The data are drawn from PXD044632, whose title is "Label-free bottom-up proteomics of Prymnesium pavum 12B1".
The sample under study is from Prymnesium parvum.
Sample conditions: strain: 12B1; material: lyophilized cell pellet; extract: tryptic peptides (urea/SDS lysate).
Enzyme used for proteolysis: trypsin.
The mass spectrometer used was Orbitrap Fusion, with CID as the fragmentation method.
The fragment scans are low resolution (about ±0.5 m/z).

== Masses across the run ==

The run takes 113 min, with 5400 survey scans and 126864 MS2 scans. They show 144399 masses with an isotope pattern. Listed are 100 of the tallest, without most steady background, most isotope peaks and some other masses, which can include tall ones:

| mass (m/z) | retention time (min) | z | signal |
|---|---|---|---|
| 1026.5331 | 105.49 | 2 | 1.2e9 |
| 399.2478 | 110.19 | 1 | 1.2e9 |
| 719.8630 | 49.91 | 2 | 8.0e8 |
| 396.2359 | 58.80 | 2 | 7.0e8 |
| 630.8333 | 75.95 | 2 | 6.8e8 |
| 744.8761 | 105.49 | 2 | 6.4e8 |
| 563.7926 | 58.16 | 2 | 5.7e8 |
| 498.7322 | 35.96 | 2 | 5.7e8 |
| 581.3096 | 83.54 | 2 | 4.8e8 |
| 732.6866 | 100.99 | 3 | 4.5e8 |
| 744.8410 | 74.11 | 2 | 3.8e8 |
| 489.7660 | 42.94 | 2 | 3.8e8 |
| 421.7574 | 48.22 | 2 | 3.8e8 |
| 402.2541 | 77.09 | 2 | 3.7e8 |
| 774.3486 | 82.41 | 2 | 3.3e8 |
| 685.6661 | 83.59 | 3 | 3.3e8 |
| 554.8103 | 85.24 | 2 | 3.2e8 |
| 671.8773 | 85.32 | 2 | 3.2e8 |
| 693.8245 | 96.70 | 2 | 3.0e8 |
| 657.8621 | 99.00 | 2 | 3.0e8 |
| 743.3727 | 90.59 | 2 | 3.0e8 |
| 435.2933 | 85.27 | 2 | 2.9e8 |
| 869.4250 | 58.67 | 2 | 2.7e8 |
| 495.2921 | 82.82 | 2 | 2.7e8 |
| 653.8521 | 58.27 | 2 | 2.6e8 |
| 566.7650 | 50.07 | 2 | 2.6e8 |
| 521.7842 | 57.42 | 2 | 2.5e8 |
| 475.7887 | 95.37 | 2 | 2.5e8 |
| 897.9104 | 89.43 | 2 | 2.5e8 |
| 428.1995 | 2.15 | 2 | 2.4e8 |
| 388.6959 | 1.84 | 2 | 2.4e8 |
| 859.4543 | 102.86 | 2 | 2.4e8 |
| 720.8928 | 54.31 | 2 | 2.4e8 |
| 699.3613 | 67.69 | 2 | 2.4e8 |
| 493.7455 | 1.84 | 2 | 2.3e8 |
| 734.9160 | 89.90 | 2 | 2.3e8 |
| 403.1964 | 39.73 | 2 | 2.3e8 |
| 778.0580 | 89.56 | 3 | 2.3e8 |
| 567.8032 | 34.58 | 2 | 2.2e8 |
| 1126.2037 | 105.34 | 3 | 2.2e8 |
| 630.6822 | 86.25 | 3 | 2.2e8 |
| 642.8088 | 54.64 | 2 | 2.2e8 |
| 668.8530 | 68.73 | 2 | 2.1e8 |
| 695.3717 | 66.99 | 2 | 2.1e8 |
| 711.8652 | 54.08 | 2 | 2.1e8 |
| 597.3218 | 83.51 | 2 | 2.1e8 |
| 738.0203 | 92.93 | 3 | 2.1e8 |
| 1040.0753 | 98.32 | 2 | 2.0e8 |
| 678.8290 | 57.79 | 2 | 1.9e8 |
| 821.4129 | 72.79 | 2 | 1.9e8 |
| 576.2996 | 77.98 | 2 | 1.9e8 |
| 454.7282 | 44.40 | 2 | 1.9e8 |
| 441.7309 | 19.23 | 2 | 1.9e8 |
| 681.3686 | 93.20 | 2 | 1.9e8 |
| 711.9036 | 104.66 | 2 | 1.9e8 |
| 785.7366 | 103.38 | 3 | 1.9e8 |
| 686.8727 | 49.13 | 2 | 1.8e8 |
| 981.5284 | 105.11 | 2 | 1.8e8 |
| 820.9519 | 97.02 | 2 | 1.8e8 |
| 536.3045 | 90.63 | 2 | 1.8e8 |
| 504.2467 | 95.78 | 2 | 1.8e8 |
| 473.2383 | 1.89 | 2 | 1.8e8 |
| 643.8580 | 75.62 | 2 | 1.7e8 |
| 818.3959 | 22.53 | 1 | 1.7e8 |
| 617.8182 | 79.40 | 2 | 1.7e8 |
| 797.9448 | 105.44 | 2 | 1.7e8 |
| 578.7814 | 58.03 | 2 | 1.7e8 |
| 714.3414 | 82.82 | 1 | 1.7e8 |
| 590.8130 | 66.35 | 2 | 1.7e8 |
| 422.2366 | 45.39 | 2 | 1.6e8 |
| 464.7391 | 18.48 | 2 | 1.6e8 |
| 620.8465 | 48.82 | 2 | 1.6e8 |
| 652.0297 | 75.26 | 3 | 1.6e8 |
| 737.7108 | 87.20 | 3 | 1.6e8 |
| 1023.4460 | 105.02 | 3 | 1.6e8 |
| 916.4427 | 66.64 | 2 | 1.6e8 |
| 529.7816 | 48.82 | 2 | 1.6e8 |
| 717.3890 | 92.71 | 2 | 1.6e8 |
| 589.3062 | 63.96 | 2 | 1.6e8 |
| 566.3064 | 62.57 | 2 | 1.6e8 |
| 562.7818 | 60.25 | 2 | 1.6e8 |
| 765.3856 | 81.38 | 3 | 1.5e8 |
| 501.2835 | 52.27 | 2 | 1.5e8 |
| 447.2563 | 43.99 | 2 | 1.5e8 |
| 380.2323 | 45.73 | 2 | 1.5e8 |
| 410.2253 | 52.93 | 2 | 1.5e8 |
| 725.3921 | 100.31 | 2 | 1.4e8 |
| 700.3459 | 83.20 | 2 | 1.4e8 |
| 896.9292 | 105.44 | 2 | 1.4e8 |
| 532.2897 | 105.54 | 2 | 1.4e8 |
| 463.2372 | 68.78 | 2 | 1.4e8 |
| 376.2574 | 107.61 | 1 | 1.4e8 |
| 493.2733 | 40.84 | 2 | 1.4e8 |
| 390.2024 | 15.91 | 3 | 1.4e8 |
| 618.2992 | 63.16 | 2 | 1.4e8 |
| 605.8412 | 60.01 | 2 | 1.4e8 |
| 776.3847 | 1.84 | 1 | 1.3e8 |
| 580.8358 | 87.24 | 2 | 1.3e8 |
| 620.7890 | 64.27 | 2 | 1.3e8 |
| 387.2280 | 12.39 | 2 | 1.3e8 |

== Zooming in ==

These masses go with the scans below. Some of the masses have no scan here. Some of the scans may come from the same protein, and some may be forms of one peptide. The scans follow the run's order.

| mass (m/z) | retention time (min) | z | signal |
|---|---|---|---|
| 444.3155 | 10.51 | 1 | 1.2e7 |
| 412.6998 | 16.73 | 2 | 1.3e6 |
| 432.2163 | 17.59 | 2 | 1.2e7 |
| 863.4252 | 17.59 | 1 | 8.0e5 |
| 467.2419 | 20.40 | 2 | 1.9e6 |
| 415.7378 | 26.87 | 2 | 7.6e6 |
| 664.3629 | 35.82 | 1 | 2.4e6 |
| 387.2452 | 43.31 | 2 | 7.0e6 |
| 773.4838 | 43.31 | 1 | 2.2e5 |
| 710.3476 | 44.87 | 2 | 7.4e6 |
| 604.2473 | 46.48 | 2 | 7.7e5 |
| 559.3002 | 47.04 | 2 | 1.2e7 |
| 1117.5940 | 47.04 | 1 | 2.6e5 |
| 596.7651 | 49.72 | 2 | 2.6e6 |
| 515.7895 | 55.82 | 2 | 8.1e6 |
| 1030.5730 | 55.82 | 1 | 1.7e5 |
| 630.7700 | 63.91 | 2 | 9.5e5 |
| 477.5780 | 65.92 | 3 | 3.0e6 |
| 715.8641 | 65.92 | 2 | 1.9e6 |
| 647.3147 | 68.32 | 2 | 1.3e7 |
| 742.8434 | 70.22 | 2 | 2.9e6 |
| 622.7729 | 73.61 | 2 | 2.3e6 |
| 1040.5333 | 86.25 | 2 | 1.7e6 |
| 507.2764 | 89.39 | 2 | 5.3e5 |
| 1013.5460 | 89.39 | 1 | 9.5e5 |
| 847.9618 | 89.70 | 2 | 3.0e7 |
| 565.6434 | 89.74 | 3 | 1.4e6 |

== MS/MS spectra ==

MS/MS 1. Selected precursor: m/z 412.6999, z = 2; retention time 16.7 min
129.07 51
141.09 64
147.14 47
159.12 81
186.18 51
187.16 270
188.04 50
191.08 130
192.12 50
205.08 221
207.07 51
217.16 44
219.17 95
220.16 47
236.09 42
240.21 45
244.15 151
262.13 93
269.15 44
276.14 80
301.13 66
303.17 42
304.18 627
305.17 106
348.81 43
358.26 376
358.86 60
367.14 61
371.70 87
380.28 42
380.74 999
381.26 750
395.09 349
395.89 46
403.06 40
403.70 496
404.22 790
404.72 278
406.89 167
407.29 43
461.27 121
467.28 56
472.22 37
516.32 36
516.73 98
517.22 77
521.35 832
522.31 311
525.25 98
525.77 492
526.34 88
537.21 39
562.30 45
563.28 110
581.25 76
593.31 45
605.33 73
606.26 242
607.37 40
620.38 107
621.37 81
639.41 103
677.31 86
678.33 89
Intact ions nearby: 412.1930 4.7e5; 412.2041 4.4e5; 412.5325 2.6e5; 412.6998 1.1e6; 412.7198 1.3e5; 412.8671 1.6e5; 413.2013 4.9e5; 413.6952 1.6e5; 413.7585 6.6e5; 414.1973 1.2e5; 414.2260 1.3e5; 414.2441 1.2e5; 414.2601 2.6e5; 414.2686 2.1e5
Plausible peptides:
* M[+15.9949]GVYNPK [99%]
Protein: Malate dehydrogenase (AB1Y20_004285, A0AB34IXR5)
Peaks accounted for: y(4)+ 521.35 | b(3)+ 304.18 | parent-H2O++ 403.70 | y(3)+ 358.26 | y(4)+ iso1 522.31 | b(2)-H2O+ 187.16 | b(2)+ 205.08 | y(2)+ 244.15 | b(5)-H2O+ 563.28 | y(5)+ 620.38 | b(6)+ 678.33 | y(6)+ 677.31 | a(3)+ 276.14 | b(5)+ 581.25 | b(4)+ 467.28 | y(1)+ 147.14

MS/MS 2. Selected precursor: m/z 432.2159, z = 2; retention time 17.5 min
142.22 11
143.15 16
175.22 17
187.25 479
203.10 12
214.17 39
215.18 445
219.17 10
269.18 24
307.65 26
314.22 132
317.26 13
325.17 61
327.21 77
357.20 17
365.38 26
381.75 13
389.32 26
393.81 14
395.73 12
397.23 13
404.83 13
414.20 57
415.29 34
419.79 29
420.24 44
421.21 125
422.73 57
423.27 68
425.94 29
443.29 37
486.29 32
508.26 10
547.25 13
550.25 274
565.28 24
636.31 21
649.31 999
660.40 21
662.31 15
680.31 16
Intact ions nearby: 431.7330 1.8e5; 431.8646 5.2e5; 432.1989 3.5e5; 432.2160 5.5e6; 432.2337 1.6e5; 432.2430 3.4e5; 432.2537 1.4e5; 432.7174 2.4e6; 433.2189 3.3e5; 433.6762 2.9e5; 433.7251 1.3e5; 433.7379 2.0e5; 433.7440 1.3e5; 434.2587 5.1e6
Plausible peptides:
* TLVEGC[+57.0215]GK [99%]
Protein: Malate dehydrogenase (AB1Y20_004285, A0AB34IXR5)
Peaks accounted for: y(6)+ 649.31 | a(2)+ 187.25 | b(2)+ 215.18 | y(5)+ 550.25 | b(3)+ 314.22 | y(4)+ 421.21 | parent-H2O++ 423.27 | y(6)++ 325.17 | b(4)+ 443.29 | b(6)+ 660.40

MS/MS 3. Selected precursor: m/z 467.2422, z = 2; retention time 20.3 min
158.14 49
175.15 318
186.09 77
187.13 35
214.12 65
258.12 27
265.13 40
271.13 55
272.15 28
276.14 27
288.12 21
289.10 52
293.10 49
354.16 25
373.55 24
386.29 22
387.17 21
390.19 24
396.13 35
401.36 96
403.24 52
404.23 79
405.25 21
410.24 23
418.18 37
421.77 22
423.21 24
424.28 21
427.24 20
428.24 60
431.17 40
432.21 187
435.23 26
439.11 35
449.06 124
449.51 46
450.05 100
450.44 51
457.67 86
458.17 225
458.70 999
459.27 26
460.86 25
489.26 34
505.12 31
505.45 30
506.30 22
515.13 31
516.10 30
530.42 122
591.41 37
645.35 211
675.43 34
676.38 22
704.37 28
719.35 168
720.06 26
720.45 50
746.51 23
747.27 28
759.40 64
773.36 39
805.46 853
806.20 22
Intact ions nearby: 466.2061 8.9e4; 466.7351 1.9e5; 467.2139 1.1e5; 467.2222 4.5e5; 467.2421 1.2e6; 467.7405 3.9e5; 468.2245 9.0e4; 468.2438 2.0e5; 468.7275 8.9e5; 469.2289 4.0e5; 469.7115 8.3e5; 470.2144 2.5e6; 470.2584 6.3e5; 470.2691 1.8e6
Plausible peptides:
* KC[+57.0215]DELLR [99%]
Protein: V-type proton ATPase subunit a (AB1Y20_021583, A0AB34JLY0)
Peaks accounted for: parent-H2O++ 458.70 | y(6)+ 805.46 | y(1)+ 175.15 | y(5)+ 645.35 | y(4)+ 530.42 | y(3)+ 401.36 | b(3)+ 404.23 | b(6)+ 759.40 | b(2)+ 289.10 | y(1)-NH3+ 158.14 | b(3)-H2O+ 386.29 | b(3)+ iso1 405.25

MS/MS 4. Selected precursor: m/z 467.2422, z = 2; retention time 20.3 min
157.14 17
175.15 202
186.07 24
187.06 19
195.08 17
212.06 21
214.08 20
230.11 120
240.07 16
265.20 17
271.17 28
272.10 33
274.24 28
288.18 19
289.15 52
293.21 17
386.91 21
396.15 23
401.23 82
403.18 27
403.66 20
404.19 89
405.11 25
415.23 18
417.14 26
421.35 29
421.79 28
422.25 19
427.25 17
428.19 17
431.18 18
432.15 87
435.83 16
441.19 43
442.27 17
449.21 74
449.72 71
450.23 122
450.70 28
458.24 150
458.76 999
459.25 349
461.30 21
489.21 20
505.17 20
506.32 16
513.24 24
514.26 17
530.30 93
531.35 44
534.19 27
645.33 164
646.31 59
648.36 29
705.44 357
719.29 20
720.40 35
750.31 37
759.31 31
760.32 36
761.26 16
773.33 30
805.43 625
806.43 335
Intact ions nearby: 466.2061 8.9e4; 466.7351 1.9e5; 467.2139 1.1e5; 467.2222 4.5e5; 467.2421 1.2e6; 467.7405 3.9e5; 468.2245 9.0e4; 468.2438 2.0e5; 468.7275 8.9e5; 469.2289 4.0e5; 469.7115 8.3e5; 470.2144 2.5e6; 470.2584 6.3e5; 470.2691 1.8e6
The same precursor as scan 3 and at about the same time. The peaks in common include that scan's b(2)+, b(3)+, b(6)+, y(1)+, y(3)+, y(4)+, y(5)+ and y(6)+.
Plausible peptides:
* KC[+57.0215]DELLR [99%]
Protein: V-type proton ATPase subunit a (AB1Y20_021583, A0AB34JLY0)
Peaks accounted for: y(6)+ 805.43 | y(6)+ iso1 806.43 | y(1)+ 175.15 | y(5)+ 645.33 | parent-H2O++ 458.24 | y(4)+ 530.30 | b(3)+ 404.19 | y(3)+ 401.23 | b(5)+ 646.31 | b(2)+ 289.15 | y(4)+ iso1 531.35 | b(2)-NH3+ 272.10 | b(6)+ 759.31 | y(6)++ 403.18 | b(3)+ iso1 405.11 | y(4)-NH3+ 513.24 | y(2)+ 288.18

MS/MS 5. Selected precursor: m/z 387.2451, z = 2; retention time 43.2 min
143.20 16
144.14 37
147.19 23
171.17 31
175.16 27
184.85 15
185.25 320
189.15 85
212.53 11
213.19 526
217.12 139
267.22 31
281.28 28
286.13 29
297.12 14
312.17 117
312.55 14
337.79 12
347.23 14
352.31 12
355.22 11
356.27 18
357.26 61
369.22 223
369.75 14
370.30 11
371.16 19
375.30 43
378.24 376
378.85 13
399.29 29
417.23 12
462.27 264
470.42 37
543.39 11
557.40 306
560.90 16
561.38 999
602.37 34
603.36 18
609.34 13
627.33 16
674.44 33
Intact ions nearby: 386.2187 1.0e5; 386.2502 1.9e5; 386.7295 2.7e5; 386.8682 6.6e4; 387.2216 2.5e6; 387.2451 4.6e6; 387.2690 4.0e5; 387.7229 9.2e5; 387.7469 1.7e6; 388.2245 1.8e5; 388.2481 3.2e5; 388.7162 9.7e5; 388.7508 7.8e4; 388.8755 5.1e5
Plausible peptides:
* VLVSSLR [99%]
Protein: V-type proton ATPase subunit a (AB1Y20_021583, A0AB34JLY0)
Peaks accounted for: y(5)+ 561.38 | b(2)+ 213.19 | parent-H2O++ 378.24 | a(2)+ 185.25 | y(4)+ 462.27 | b(3)+ 312.17 | y(3)-H2O+ 357.26 | y(3)+ 375.30 | y(6)+ 674.44 | b(4)+ 399.29 | y(5)++ 281.28 | y(1)+ 175.16

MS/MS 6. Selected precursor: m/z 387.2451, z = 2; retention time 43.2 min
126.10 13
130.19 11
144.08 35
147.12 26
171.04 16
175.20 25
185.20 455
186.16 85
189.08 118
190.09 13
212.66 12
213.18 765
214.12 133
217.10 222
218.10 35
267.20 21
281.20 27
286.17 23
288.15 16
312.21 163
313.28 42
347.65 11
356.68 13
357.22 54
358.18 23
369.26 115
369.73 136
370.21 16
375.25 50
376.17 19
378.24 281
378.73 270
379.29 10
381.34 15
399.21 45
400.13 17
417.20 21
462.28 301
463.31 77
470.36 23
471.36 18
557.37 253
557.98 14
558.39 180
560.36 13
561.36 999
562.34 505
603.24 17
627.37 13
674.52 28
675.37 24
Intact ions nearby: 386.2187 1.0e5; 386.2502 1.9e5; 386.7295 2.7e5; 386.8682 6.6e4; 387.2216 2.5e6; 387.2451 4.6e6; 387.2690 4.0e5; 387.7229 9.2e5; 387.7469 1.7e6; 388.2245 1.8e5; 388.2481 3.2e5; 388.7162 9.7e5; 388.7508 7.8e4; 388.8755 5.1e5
Same precursor as scan 5 and at about the same time. The peaks in common include scan 5's b(3)+, b(4)+, y(1)+, y(3)+, y(4)+, y(5)+, y(5)++ and y(6)+.
Plausible peptides:
* VLVSSLR [99%]
Protein: V-type proton ATPase subunit a (AB1Y20_021583, A0AB34JLY0)
Peaks accounted for: y(5)+ 561.36 | b(2)+ 213.18 | a(2)+ 185.20 | y(4)+ 462.28 | parent-H2O++ 378.24 | b(3)+ 312.21 | y(4)+ iso1 463.31 | y(3)-H2O+ 357.22 | y(3)+ 375.25 | b(4)+ 399.21 | y(6)+ 674.52 | y(5)++ 281.20 | y(1)+ 175.20 | b(4)+ iso1 400.13

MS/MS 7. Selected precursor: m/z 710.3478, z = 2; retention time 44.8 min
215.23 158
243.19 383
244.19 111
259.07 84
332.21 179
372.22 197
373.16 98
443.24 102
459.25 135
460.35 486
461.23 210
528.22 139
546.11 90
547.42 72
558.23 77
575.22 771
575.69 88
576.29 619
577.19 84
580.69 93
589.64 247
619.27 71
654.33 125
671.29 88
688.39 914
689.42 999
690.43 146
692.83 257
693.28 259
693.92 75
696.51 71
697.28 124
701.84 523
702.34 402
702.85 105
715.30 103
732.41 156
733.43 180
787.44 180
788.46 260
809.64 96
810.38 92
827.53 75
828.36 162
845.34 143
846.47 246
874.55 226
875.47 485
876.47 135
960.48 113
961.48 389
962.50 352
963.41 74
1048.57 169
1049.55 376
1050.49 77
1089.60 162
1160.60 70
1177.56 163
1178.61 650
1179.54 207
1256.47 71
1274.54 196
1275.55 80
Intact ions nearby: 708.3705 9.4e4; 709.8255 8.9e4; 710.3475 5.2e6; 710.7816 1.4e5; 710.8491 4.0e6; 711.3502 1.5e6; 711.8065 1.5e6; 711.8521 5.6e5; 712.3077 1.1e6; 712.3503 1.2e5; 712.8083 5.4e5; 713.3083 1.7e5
Plausible peptides:
* LEESSSVLDQGQK [99%]
Protein: V-type proton ATPase subunit a (AB1Y20_021583, A0AB34JLY0)
Peaks accounted for: y(6)+ 688.39 | y(5)+ 575.22 | parent-H2O++ 701.84 | y(4)+ 460.35 | y(9)+ 961.48 | b(2)+ 243.19 | y(8)+ 874.55 | b(3)+ 372.22 | y(7)+ 787.44 | y(3)+ 332.21 | y(10)+ 1048.57 | y(11)+ 1177.56 | a(2)+ 215.23 | b(7)+ 732.41 | b(8)+ 845.34 | b(5)-H2O+ 528.22 | b(4)+ 459.25 | b(9)+ 960.48 | y(4)-NH3+ 443.24 | y(5)-NH3+ 558.23 | b(8)-H2O+ 827.53 | b(12)-NH3+ 1256.47 | y(11)-NH3+ 1160.60

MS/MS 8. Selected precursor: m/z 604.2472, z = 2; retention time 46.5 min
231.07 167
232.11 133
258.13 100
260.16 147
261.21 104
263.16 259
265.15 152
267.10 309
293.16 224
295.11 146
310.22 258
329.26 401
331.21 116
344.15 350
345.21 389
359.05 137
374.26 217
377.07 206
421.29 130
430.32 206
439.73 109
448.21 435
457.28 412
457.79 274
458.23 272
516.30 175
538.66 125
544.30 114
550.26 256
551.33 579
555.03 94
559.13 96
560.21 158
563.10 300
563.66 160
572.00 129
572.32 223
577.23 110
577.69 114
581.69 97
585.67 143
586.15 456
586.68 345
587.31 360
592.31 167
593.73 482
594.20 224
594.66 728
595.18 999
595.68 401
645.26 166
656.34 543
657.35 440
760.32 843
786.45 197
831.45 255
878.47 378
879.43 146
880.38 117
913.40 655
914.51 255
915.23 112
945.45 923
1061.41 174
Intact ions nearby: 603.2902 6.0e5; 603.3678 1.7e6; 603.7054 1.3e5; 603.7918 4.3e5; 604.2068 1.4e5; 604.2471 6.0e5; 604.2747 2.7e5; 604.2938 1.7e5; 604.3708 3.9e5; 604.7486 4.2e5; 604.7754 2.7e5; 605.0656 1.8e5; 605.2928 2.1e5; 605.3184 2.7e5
Plausible peptides:
* DM[+15.9949]NADTSFYK [99%]
Protein: V-type proton ATPase subunit a (AB1Y20_021583, A0AB34JLY0)
Peaks accounted for: parent-H2O++ 595.18 | y(8)+ 945.45 | y(6)+ 760.32 | b(4)+ 448.21 | y(3)+ 457.28 | b(5)+ 563.10 | b(2)+ 263.16 | y(2)+ 310.22 | y(7)+ 831.45 | y(2)-NH3+ 293.16 | b(3)+ 377.07 | b(9)+ 1061.41 | y(5)+ 645.26 | b(3)-H2O+ 359.05 | y(4)+ 544.30

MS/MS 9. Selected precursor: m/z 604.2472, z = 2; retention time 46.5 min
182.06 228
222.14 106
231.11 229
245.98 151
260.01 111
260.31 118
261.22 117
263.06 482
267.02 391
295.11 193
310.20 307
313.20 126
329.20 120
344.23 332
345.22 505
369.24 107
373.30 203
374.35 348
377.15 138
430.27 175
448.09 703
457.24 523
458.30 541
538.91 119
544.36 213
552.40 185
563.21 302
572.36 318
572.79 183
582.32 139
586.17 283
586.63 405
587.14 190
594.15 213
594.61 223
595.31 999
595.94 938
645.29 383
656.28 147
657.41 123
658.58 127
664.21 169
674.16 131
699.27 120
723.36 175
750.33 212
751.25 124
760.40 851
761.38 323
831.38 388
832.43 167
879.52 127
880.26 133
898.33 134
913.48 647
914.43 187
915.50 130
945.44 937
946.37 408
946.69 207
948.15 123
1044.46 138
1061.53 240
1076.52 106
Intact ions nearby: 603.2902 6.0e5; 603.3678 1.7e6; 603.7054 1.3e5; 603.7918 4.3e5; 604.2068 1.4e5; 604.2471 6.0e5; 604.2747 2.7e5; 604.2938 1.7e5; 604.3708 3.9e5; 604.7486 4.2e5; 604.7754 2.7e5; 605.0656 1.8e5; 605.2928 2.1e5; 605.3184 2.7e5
The same precursor as scan 8 and at about the same time. Recurring here: that scan's b(9)+, y(2)+, y(3)+, y(4)+, y(5)+, y(6)+, y(7)+ and y(8)+.
Plausible peptides:
* DM[+15.9949]NADTSFYK [99%]
Protein: V-type proton ATPase subunit a (AB1Y20_021583, A0AB34JLY0)
Peaks accounted for: parent-H2O++ 595.31 | y(8)+ 945.44 | y(6)+ 760.40 | b(4)+ 448.09 | y(3)+ 457.24 | b(2)+ 263.06 | y(8)+ iso1 946.37 | y(7)+ 831.38 | y(5)+ 645.29 | y(6)+ iso1 761.38 | y(2)+ 310.20 | b(5)+ 563.21 | b(9)+ 1061.53 | y(4)+ 544.36 | b(6)+ 664.21 | y(7)+ iso1 832.43 | b(3)+ 377.15 | b(8)+ 898.33 | b(8)-H2O+ 880.26

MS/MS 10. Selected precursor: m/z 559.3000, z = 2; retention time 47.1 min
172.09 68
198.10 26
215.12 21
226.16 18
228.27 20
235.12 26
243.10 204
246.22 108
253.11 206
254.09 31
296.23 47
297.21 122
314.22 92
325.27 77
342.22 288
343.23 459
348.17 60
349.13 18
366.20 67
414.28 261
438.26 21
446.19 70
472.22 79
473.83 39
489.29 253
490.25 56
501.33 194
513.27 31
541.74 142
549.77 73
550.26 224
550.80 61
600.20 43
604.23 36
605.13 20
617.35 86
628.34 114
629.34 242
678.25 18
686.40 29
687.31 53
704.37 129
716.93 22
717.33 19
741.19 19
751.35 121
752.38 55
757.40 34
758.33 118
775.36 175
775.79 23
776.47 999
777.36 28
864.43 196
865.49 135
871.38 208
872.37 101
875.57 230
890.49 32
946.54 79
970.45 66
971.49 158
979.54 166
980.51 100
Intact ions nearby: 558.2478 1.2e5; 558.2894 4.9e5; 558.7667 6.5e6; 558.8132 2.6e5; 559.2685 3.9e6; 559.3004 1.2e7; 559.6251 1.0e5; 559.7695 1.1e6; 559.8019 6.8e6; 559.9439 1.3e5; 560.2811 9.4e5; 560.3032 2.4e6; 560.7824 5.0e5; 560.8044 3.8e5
Plausible peptides:
* GNAVFQSAPVK [99%]
Protein: V-type proton ATPase subunit a (AB1Y20_021583, A0AB34JLY0)
Peaks accounted for: y(7)+ 776.47 | y(3)+ 343.23 | b(4)+ 342.22 | y(4)+ 414.28 | b(5)+ 489.29 | y(6)+ 629.34 | y(8)+ 875.57 | parent-H2O++ 550.26 | b(3)+ 243.10 | y(5)+ 501.33 | b(8)+ 775.36 | b(10)+ 971.49 | b(7)+ 704.37 | b(8)-NH3+ 758.33 | y(2)+ 246.22 | a(4)+ 314.22 | b(6)+ 617.35 | y(9)+ 946.54 | b(5)-NH3+ 472.22 | b(2)+ 172.09 | b(5)+ iso1 490.25 | b(7)-NH3+ 687.31 | b(6)-NH3+ 600.20 | y(9)++ 473.83 | b(8)-H2O+ 757.40 | b(7)-H2O+ 686.40 | y(7)+ iso1 777.36 | a(3)+ 215.12 | y(8)++ 438.26 | y(2)-H2O+ 228.27 | b(3)-NH3+ 226.16

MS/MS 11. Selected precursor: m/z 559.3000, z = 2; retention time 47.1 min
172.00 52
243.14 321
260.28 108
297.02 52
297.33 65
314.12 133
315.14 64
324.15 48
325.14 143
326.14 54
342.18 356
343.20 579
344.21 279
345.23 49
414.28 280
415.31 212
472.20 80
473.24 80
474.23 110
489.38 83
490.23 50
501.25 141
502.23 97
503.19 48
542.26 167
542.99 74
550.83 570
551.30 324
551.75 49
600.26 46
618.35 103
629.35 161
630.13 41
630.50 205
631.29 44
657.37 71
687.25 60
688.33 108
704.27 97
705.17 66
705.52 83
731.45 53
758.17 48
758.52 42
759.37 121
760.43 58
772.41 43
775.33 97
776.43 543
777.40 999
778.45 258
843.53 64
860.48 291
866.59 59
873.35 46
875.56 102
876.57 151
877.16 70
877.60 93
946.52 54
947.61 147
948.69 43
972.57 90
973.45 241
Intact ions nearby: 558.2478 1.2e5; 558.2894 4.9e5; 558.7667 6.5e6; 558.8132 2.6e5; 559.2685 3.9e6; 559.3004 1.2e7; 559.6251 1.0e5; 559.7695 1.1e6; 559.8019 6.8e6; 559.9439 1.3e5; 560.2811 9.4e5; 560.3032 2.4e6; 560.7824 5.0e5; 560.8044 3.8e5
The same precursor as scan 10 and at about the same time. Shared peaks include that scan's y(3)+, y(4)+, y(5)+, y(6)+, y(7)+, y(8)+, y(9)+ and y(9)++.
Plausible peptides:
* GNAVFQSAPVK [99%]
Protein: V-type proton ATPase subunit a (AB1Y20_021583, A0AB34JLY0)
Peaks accounted for: y(3)+ 343.20 | y(7)+ 776.43 | b(4)+ 342.18 | b(3)+ 243.14 | y(4)+ 414.28 | y(6)+ 629.35 | b(4)-NH3+ 325.14 | y(5)+ 501.25 | a(4)+ 314.12 | y(7)-NH3+ 759.37 | y(9)++ 474.23 | y(8)+ 875.56 | b(7)+ 704.27 | b(8)+ 775.33 | b(5)+ 489.38 | b(5)-NH3+ 472.20 | b(7)-NH3+ 687.25 | y(7)-NH3+ iso1 760.43 | y(9)+ 946.52 | b(2)+ 172.00 | b(4)-H2O+ 324.15 | b(6)-NH3+ 600.26

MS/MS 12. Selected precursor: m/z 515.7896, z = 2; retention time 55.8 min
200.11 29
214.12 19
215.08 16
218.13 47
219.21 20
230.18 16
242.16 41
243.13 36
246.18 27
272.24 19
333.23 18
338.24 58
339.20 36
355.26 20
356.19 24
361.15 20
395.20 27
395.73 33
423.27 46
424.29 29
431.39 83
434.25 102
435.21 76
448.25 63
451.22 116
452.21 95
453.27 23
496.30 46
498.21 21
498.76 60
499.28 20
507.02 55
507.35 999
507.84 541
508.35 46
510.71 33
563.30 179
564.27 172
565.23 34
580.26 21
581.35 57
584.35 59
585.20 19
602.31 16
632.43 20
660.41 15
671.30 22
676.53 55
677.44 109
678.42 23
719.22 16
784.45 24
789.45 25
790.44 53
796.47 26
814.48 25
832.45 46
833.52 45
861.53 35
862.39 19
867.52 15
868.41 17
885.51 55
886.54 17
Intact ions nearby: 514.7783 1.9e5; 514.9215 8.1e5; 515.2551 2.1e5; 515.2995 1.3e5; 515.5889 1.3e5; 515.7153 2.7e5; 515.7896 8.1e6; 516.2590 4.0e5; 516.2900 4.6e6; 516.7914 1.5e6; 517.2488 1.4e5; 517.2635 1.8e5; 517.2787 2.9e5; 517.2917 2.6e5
Plausible peptides:
* QLLLETDAK [99%]
Protein: V-type proton ATPase subunit a (AB1Y20_021583, A0AB34JLY0)
Peaks accounted for: y(5)+ 563.30 | b(4)-NH3+ 451.22 | y(4)+ 434.25 | b(3)-NH3+ 338.24 | y(8)-NH3+ 885.51 | y(2)+ 218.13 | b(2)+ 242.16 | y(2)-H2O+ 200.11 | b(7)-NH3+ 796.47 | y(7)+ 789.45 | b(5)-NH3+ 580.26 | b(3)+ 355.26 | y(3)+ 333.23 | y(8)-NH3+ iso1 886.54

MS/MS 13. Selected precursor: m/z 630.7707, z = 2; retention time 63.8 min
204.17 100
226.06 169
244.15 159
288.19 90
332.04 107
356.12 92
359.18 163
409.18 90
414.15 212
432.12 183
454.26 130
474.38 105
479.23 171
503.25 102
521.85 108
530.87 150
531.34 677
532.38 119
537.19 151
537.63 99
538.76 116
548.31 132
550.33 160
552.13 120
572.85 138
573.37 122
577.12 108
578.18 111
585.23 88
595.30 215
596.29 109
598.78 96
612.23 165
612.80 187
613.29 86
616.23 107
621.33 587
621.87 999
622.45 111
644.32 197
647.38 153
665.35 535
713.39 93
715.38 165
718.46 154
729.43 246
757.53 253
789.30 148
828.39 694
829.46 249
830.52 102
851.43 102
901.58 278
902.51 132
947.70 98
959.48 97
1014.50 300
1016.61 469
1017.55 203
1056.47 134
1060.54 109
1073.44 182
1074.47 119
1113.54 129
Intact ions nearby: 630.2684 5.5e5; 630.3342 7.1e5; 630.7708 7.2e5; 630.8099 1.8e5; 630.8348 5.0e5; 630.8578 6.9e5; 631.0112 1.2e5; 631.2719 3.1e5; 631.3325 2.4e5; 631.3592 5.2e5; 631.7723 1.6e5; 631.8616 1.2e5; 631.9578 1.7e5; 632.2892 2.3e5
Plausible peptides:
* GEGGMYDAFQGK at M+1 [90%]
* M[+15.9949]VYDALNMC[+57.0215]K [5%]
The fragments do not clearly separate these candidates.
Protein: NADPH-dependent FMN reductase-like domain-containing protein (AB1Y20_005641, A0AB34J3X6)
Peaks accounted for, assuming the first: y(7)+ 828.39 | parent-H2O++ 621.33 | y(6)+ 665.35 | y(9)+ 1016.61 | y(7)+ iso1 829.46 | b(6)+ 595.30 | b(5)-H2O+ 414.15 | y(9)+ iso1 1017.55 | b(5)+ 432.12 | y(10)+ 1073.44 | y(4)+ 479.23 | b(3)-H2O+ 226.06 | y(5)+ 550.33 | b(3)+ 244.15 | y(6)-H2O+ 647.38 | b(10)+ 1056.47 | b(11)+ 1113.54 | y(10)+ iso1 1074.47 | b(6)+ iso1 596.29 | y(2)+ 204.17 | y(8)+ 959.48

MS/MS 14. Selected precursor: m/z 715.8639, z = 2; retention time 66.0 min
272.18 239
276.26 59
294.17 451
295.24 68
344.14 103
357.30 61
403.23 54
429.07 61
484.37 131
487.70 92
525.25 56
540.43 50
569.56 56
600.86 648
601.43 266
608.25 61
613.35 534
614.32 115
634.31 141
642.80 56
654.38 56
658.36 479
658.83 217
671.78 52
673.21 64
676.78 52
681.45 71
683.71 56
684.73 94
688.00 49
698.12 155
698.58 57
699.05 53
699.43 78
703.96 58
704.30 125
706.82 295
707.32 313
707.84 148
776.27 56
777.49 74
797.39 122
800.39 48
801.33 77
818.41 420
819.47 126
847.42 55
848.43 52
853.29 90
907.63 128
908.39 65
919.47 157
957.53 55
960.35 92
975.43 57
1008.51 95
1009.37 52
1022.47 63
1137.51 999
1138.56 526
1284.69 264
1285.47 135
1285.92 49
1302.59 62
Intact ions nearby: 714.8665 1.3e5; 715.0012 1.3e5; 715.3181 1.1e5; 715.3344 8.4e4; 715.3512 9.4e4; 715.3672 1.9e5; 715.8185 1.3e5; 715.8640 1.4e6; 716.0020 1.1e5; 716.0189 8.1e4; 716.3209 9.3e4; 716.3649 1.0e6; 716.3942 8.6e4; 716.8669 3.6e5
Plausible peptides:
* DDILRPSPNEFK [99%]
Protein: V-type proton ATPase subunit a (AB1Y20_021583, A0AB34JLY0)
Peaks accounted for: b(10)+ 1137.51 | y(10)++ 600.86 | b(5)+ 613.35 | b(10)+ iso1 1138.56 | y(11)++ 658.36 | y(2)+ 294.17 | y(7)+ 818.41 | parent-H2O++ 707.32 | b(11)+ 1284.69 | y(5)+ 634.31 | y(7)+ iso1 819.47 | y(6)-NH3+ 704.30 | b(7)+ 797.39 | b(5)+ iso1 614.32 | b(3)+ 344.14 | b(9)+ 1008.51 | y(8)++ 487.70 | y(7)-NH3+ 801.33 | y(2)-H2O+ 276.26 | y(8)-NH3+ 957.53 | b(9)+ iso1 1009.37 | y(7)-H2O+ 800.39

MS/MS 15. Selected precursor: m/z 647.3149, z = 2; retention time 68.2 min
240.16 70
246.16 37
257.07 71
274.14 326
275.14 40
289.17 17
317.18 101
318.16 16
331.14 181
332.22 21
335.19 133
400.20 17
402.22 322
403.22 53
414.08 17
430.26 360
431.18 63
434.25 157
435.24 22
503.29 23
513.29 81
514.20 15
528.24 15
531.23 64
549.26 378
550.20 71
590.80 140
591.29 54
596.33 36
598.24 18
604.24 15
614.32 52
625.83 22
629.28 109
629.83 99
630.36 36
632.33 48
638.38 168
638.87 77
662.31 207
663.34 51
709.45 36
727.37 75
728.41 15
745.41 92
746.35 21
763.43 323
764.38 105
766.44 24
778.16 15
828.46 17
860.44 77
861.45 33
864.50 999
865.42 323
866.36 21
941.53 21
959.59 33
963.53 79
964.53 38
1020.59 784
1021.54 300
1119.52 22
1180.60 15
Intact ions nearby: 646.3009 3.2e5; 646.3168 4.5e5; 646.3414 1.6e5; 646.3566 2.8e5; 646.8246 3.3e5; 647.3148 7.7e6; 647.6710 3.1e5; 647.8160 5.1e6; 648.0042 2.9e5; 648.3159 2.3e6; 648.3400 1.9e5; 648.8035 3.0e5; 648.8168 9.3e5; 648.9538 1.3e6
Plausible peptides:
* LC[+57.0215]GVTTLDVC[+57.0215]R [99%]
Protein: Malate dehydrogenase (AB1Y20_004285, A0AB34IXR5)
Peaks accounted for: y(7)+ 864.50 | y(9)+ 1020.59 | y(4)+ 549.26 | b(4)+ 430.26 | b(2)+ 274.14 | y(7)+ iso1 865.42 | y(6)+ 763.43 | a(4)+ 402.22 | y(9)+ iso1 1021.54 | y(5)+ 662.31 | b(3)+ 331.14 | parent-H2O++ 638.38 | y(3)+ 434.25 | y(10)++ 590.80 | y(2)+ 335.19 | y(6)+ iso1 764.38 | y(2)-H2O+ 317.18 | b(7)+ 745.41 | b(5)-H2O+ 513.29 | y(8)+ 963.53 | b(8)+ 860.44 | b(7)-H2O+ 727.37 | y(4)+ iso1 550.20 | b(4)+ iso1 431.18 | b(6)-H2O+ 614.32 | y(5)+ iso1 663.34 | b(6)+ 632.33 | y(8)+ iso1 964.53 | a(2)+ 246.16 | b(8)+ iso1 861.45 | b(9)+ 959.59 | a(5)+ 503.29 | y(3)+ iso1 435.24 | b(10)+ 1119.52 | b(9)-H2O+ 941.53 | b(5)-H2O+ iso1 514.20

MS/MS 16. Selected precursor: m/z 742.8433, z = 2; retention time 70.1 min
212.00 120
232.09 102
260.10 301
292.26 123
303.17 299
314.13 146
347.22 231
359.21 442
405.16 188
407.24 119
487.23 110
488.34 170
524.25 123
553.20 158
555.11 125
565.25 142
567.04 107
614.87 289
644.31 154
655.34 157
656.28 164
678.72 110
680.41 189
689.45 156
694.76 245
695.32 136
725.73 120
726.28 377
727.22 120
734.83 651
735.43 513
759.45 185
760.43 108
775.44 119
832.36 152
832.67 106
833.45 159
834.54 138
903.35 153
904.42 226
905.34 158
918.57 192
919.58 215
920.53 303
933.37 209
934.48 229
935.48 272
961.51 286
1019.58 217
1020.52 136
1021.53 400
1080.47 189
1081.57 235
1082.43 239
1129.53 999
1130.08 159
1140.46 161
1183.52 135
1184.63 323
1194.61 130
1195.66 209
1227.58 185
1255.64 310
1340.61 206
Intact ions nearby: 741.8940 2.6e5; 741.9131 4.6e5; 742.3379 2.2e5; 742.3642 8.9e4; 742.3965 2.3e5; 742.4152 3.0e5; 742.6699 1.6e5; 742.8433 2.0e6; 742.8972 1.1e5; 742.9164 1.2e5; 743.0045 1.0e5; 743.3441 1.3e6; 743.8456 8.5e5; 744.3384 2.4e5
Plausible peptides:
* AC[+57.0215]AYTC[+57.0215]GDVGAVLK [90%]
Protein: V-type proton ATPase subunit a (AB1Y20_021583, A0AB34JLY0)
Peaks accounted for: parent-NH3++ 734.83 | y(3)+ 359.21 | y(2)+ 260.10 | b(3)+ 303.17 | y(10)+ 1019.58 | y(9)+ 918.57 | y(10)+ iso1 1020.52 | y(5)+ 487.23 | b(5)+ 567.04 | b(2)+ 232.09

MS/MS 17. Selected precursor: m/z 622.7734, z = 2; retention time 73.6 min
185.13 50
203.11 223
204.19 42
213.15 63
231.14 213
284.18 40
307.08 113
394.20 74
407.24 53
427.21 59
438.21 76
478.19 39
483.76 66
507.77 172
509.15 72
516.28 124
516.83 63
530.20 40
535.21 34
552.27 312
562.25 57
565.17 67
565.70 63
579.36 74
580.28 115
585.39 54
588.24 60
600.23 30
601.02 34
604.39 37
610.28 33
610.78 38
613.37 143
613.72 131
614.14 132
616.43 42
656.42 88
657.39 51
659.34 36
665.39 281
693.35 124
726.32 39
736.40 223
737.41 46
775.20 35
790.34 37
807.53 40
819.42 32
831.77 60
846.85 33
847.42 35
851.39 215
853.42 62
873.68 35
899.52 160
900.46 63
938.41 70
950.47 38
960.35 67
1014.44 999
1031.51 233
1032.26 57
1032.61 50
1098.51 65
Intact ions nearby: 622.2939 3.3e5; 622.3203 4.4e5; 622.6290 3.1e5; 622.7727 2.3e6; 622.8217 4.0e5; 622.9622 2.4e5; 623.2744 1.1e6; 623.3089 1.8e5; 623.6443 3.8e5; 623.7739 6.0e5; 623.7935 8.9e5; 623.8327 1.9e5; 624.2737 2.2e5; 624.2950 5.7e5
Plausible peptides:
* MVYDALNMC[+57.0215]K [99%]
Protein: V-type proton ATPase subunit a (AB1Y20_021583, A0AB34JLY0)
Peaks accounted for: y(8)+ 1014.44 | y(4)+ 552.27 | y(5)+ 665.39 | a(2)+ 203.11 | y(6)+ 736.40 | y(7)+ 851.39 | b(2)+ 231.14 | y(8)++ 507.77 | parent-H2O++ 613.72 | b(6)+ 693.35 | b(5)+ 580.28 | y(2)+ 307.08 | y(3)+ 438.21 | b(3)+ 394.20 | b(4)+ 509.15 | b(8)+ 938.41 | b(9)+ 1098.51 | b(2)-H2O+ 213.15 | b(5)-H2O+ 562.25 | y(6)+ iso1 737.41 | b(7)+ 807.53 | b(7)-NH3+ 790.34 | y(4)-NH3+ 535.21

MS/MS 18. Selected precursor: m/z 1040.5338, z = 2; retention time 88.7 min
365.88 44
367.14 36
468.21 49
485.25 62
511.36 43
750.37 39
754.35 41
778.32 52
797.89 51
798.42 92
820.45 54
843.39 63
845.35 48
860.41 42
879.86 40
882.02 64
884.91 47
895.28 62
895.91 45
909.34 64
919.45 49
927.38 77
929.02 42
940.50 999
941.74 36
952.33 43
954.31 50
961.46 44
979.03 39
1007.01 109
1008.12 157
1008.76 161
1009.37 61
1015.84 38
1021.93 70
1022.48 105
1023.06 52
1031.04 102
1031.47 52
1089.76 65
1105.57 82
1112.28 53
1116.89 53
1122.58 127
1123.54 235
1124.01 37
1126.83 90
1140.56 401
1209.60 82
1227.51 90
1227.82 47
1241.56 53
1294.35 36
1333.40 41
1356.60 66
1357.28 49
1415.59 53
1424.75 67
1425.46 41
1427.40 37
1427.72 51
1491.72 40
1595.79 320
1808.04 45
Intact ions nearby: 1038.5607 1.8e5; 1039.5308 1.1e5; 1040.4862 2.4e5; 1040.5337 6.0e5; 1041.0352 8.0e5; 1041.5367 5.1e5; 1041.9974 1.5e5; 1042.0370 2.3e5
Plausible peptides:
* VTGNLPAAETWPPSENVGLK [90%]
Protein: Malate dehydrogenase (AB1Y20_004285, A0AB34IXR5)
Peaks accounted for: y(9)+ 940.50 | b(11)+ 1140.56 | y(15)+ 1595.79 | b(11)-NH3+ 1123.54 | b(11)-H2O+ 1122.58 | parent-H2O++ 1031.04 | y(15)++ 798.42 | y(11)+ 1227.51 | y(11)-H2O+ or a(12)+ 1209.60 | y(12)+ 1356.60 | y(8)+ 843.39 | b(5)+ 485.25 | y(13)+ 1427.72 | b(5)-NH3+ 468.21

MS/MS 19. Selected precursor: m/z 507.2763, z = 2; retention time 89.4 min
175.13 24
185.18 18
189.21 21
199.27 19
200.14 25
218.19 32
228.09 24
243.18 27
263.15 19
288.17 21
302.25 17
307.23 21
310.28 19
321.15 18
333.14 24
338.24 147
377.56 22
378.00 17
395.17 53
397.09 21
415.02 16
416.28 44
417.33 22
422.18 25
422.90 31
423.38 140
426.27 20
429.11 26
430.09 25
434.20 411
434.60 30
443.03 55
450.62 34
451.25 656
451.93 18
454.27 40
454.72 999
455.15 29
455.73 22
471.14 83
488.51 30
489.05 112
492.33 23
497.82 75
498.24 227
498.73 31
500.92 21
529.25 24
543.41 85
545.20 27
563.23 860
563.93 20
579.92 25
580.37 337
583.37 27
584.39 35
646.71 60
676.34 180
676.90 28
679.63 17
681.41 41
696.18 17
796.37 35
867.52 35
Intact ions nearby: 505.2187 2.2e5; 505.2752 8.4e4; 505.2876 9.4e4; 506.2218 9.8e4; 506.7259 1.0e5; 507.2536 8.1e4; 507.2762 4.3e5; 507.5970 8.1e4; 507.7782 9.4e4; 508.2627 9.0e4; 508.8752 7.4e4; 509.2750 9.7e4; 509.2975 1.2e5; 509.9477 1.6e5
Compared with scan 12, the neutral mass is about 17.03 Da lighter. Recurring here: that scan's y(2)+, y(3)+, y(4)+ and y(5)+. Shifted by that mass: scan 12's b(3)+ to 338.24.
Plausible peptides:
* [-17.0265]-QLLLETDAK [99%]
Protein: V-type proton ATPase subunit a (AB1Y20_021583, A0AB34JLY0)
Peaks accounted for: y(5)+ 563.23 | b(4)+ 451.25 | y(4)+ 434.20 | b(5)+ 580.37 | parent-H2O++ 498.24 | y(6)+ 676.34 | b(3)+ 338.24 | a(4)+ 423.38 | y(4)-H2O+ 416.28 | b(6)+ 681.41 | b(7)+ 796.37 | b(8)+ 867.52 | y(2)+ 218.19 | y(5)-H2O+ 545.20 | y(2)-H2O+ 200.14 | y(3)+ 333.14 | b(3)-NH3+ 321.15

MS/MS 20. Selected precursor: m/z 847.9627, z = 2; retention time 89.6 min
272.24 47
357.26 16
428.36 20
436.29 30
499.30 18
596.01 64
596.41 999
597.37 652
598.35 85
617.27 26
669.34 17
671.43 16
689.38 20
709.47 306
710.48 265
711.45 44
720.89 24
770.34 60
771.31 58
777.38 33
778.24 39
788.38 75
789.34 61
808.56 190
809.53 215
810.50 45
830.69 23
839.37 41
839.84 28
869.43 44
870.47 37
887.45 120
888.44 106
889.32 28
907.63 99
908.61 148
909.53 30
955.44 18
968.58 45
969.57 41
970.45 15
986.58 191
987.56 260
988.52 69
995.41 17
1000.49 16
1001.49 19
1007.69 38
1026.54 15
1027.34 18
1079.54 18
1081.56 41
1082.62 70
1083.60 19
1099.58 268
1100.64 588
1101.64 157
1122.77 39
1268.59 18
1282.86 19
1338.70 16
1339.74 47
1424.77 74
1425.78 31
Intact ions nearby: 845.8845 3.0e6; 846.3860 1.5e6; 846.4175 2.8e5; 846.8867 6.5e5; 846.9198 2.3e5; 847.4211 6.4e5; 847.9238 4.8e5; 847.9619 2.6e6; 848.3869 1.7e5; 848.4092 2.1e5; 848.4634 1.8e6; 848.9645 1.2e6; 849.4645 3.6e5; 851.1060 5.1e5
Plausible peptides:
* AALTGC[+57.0215]DVVVIPAGVPR [99%]
Protein: Malate dehydrogenase (AB1Y20_004285, A0AB34IXR5)
Peaks accounted for: y(6)+ 596.41 | y(7)+ 709.47 | b(11)+ 1099.58 | b(10)+ 986.58 | y(8)+ 808.56 | b(9)+ 887.45 | y(9)+ 907.63 | b(8)+ 788.38 | b(11)-NH3+ 1082.62 | b(8)-H2O+ 770.34 | y(2)+ 272.24 | b(10)-H2O+ 968.58 | b(9)-H2O+ 869.43 | b(11)-H2O+ 1081.56 | y(4)+ 428.36 | b(11)-NH3+ iso1 1083.60 | y(5)+ 499.30 | b(4)+ 357.26

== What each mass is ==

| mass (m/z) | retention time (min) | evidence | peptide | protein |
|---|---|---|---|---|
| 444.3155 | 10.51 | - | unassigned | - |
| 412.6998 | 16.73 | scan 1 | M[+15.9949]GVYNPK | Malate dehydrogenase (A0AB34IXR5) |
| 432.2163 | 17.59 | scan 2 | TLVEGC[+57.0215]GK | Malate dehydrogenase (A0AB34IXR5) |
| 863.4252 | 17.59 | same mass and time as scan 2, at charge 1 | TLVEGC[+57.0215]GK | Malate dehydrogenase (A0AB34IXR5) |
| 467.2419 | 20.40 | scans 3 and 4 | KC[+57.0215]DELLR | V-type proton ATPase subunit a (A0AB34JLY0) |
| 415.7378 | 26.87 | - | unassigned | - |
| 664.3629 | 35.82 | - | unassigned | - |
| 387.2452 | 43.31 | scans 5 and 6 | VLVSSLR | V-type proton ATPase subunit a (A0AB34JLY0) |
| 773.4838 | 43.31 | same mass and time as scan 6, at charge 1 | VLVSSLR | V-type proton ATPase subunit a (A0AB34JLY0) |
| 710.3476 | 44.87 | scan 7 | LEESSSVLDQGQK | V-type proton ATPase subunit a (A0AB34JLY0) |
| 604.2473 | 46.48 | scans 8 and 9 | DM[+15.9949]NADTSFYK | V-type proton ATPase subunit a (A0AB34JLY0) |
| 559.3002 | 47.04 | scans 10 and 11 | GNAVFQSAPVK | V-type proton ATPase subunit a (A0AB34JLY0) |
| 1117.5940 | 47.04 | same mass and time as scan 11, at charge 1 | GNAVFQSAPVK | V-type proton ATPase subunit a (A0AB34JLY0) |
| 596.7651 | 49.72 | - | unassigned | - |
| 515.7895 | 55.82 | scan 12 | QLLLETDAK | V-type proton ATPase subunit a (A0AB34JLY0) |
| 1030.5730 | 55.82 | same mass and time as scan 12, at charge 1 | QLLLETDAK | V-type proton ATPase subunit a (A0AB34JLY0) |
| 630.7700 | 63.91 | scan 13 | GEGGMYDAFQGK at M+1 | NADPH-dependent FMN reductase-like domain-containing protein (A0AB34J3X6) |
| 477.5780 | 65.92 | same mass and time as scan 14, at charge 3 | DDILRPSPNEFK | V-type proton ATPase subunit a (A0AB34JLY0) |
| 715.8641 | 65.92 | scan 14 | DDILRPSPNEFK | V-type proton ATPase subunit a (A0AB34JLY0) |
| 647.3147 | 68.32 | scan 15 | LC[+57.0215]GVTTLDVC[+57.0215]R | Malate dehydrogenase (A0AB34IXR5) |
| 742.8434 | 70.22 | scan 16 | AC[+57.0215]AYTC[+57.0215]GDVGAVLK | V-type proton ATPase subunit a (A0AB34JLY0) |
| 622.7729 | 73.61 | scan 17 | MVYDALNMC[+57.0215]K | V-type proton ATPase subunit a (A0AB34JLY0) |
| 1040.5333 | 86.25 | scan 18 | VTGNLPAAETWPPSENVGLK | Malate dehydrogenase (A0AB34IXR5) |
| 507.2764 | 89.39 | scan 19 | [-17.0265]-QLLLETDAK | V-type proton ATPase subunit a (A0AB34JLY0) |
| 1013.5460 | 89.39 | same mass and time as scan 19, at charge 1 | [-17.0265]-QLLLETDAK | V-type proton ATPase subunit a (A0AB34JLY0) |
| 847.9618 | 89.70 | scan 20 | AALTGC[+57.0215]DVVVIPAGVPR | Malate dehydrogenase (A0AB34IXR5) |
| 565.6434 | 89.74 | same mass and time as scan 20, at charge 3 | AALTGC[+57.0215]DVVVIPAGVPR | Malate dehydrogenase (A0AB34IXR5) |

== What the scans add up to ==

- Scans 1, 2, 15, 18 and 20: 5 peptides of Malate dehydrogenase (AB1Y20_004285, A0AB34IXR5). These scans cover residues 73-109, 128-135, 163-169 and 171-181 of its 341 residues.
- Scans 3, 4, 5, 6, 7, 8, 9, 10, 11, 12, 14, 16, 17 and 19: 9 peptides of V-type proton ATPase subunit a (AB1Y20_021583, A0AB34JLY0). These scans cover residues 39-48, 57-63, 192-211, 269-288, 306-315 and 637-662 of its 854 residues.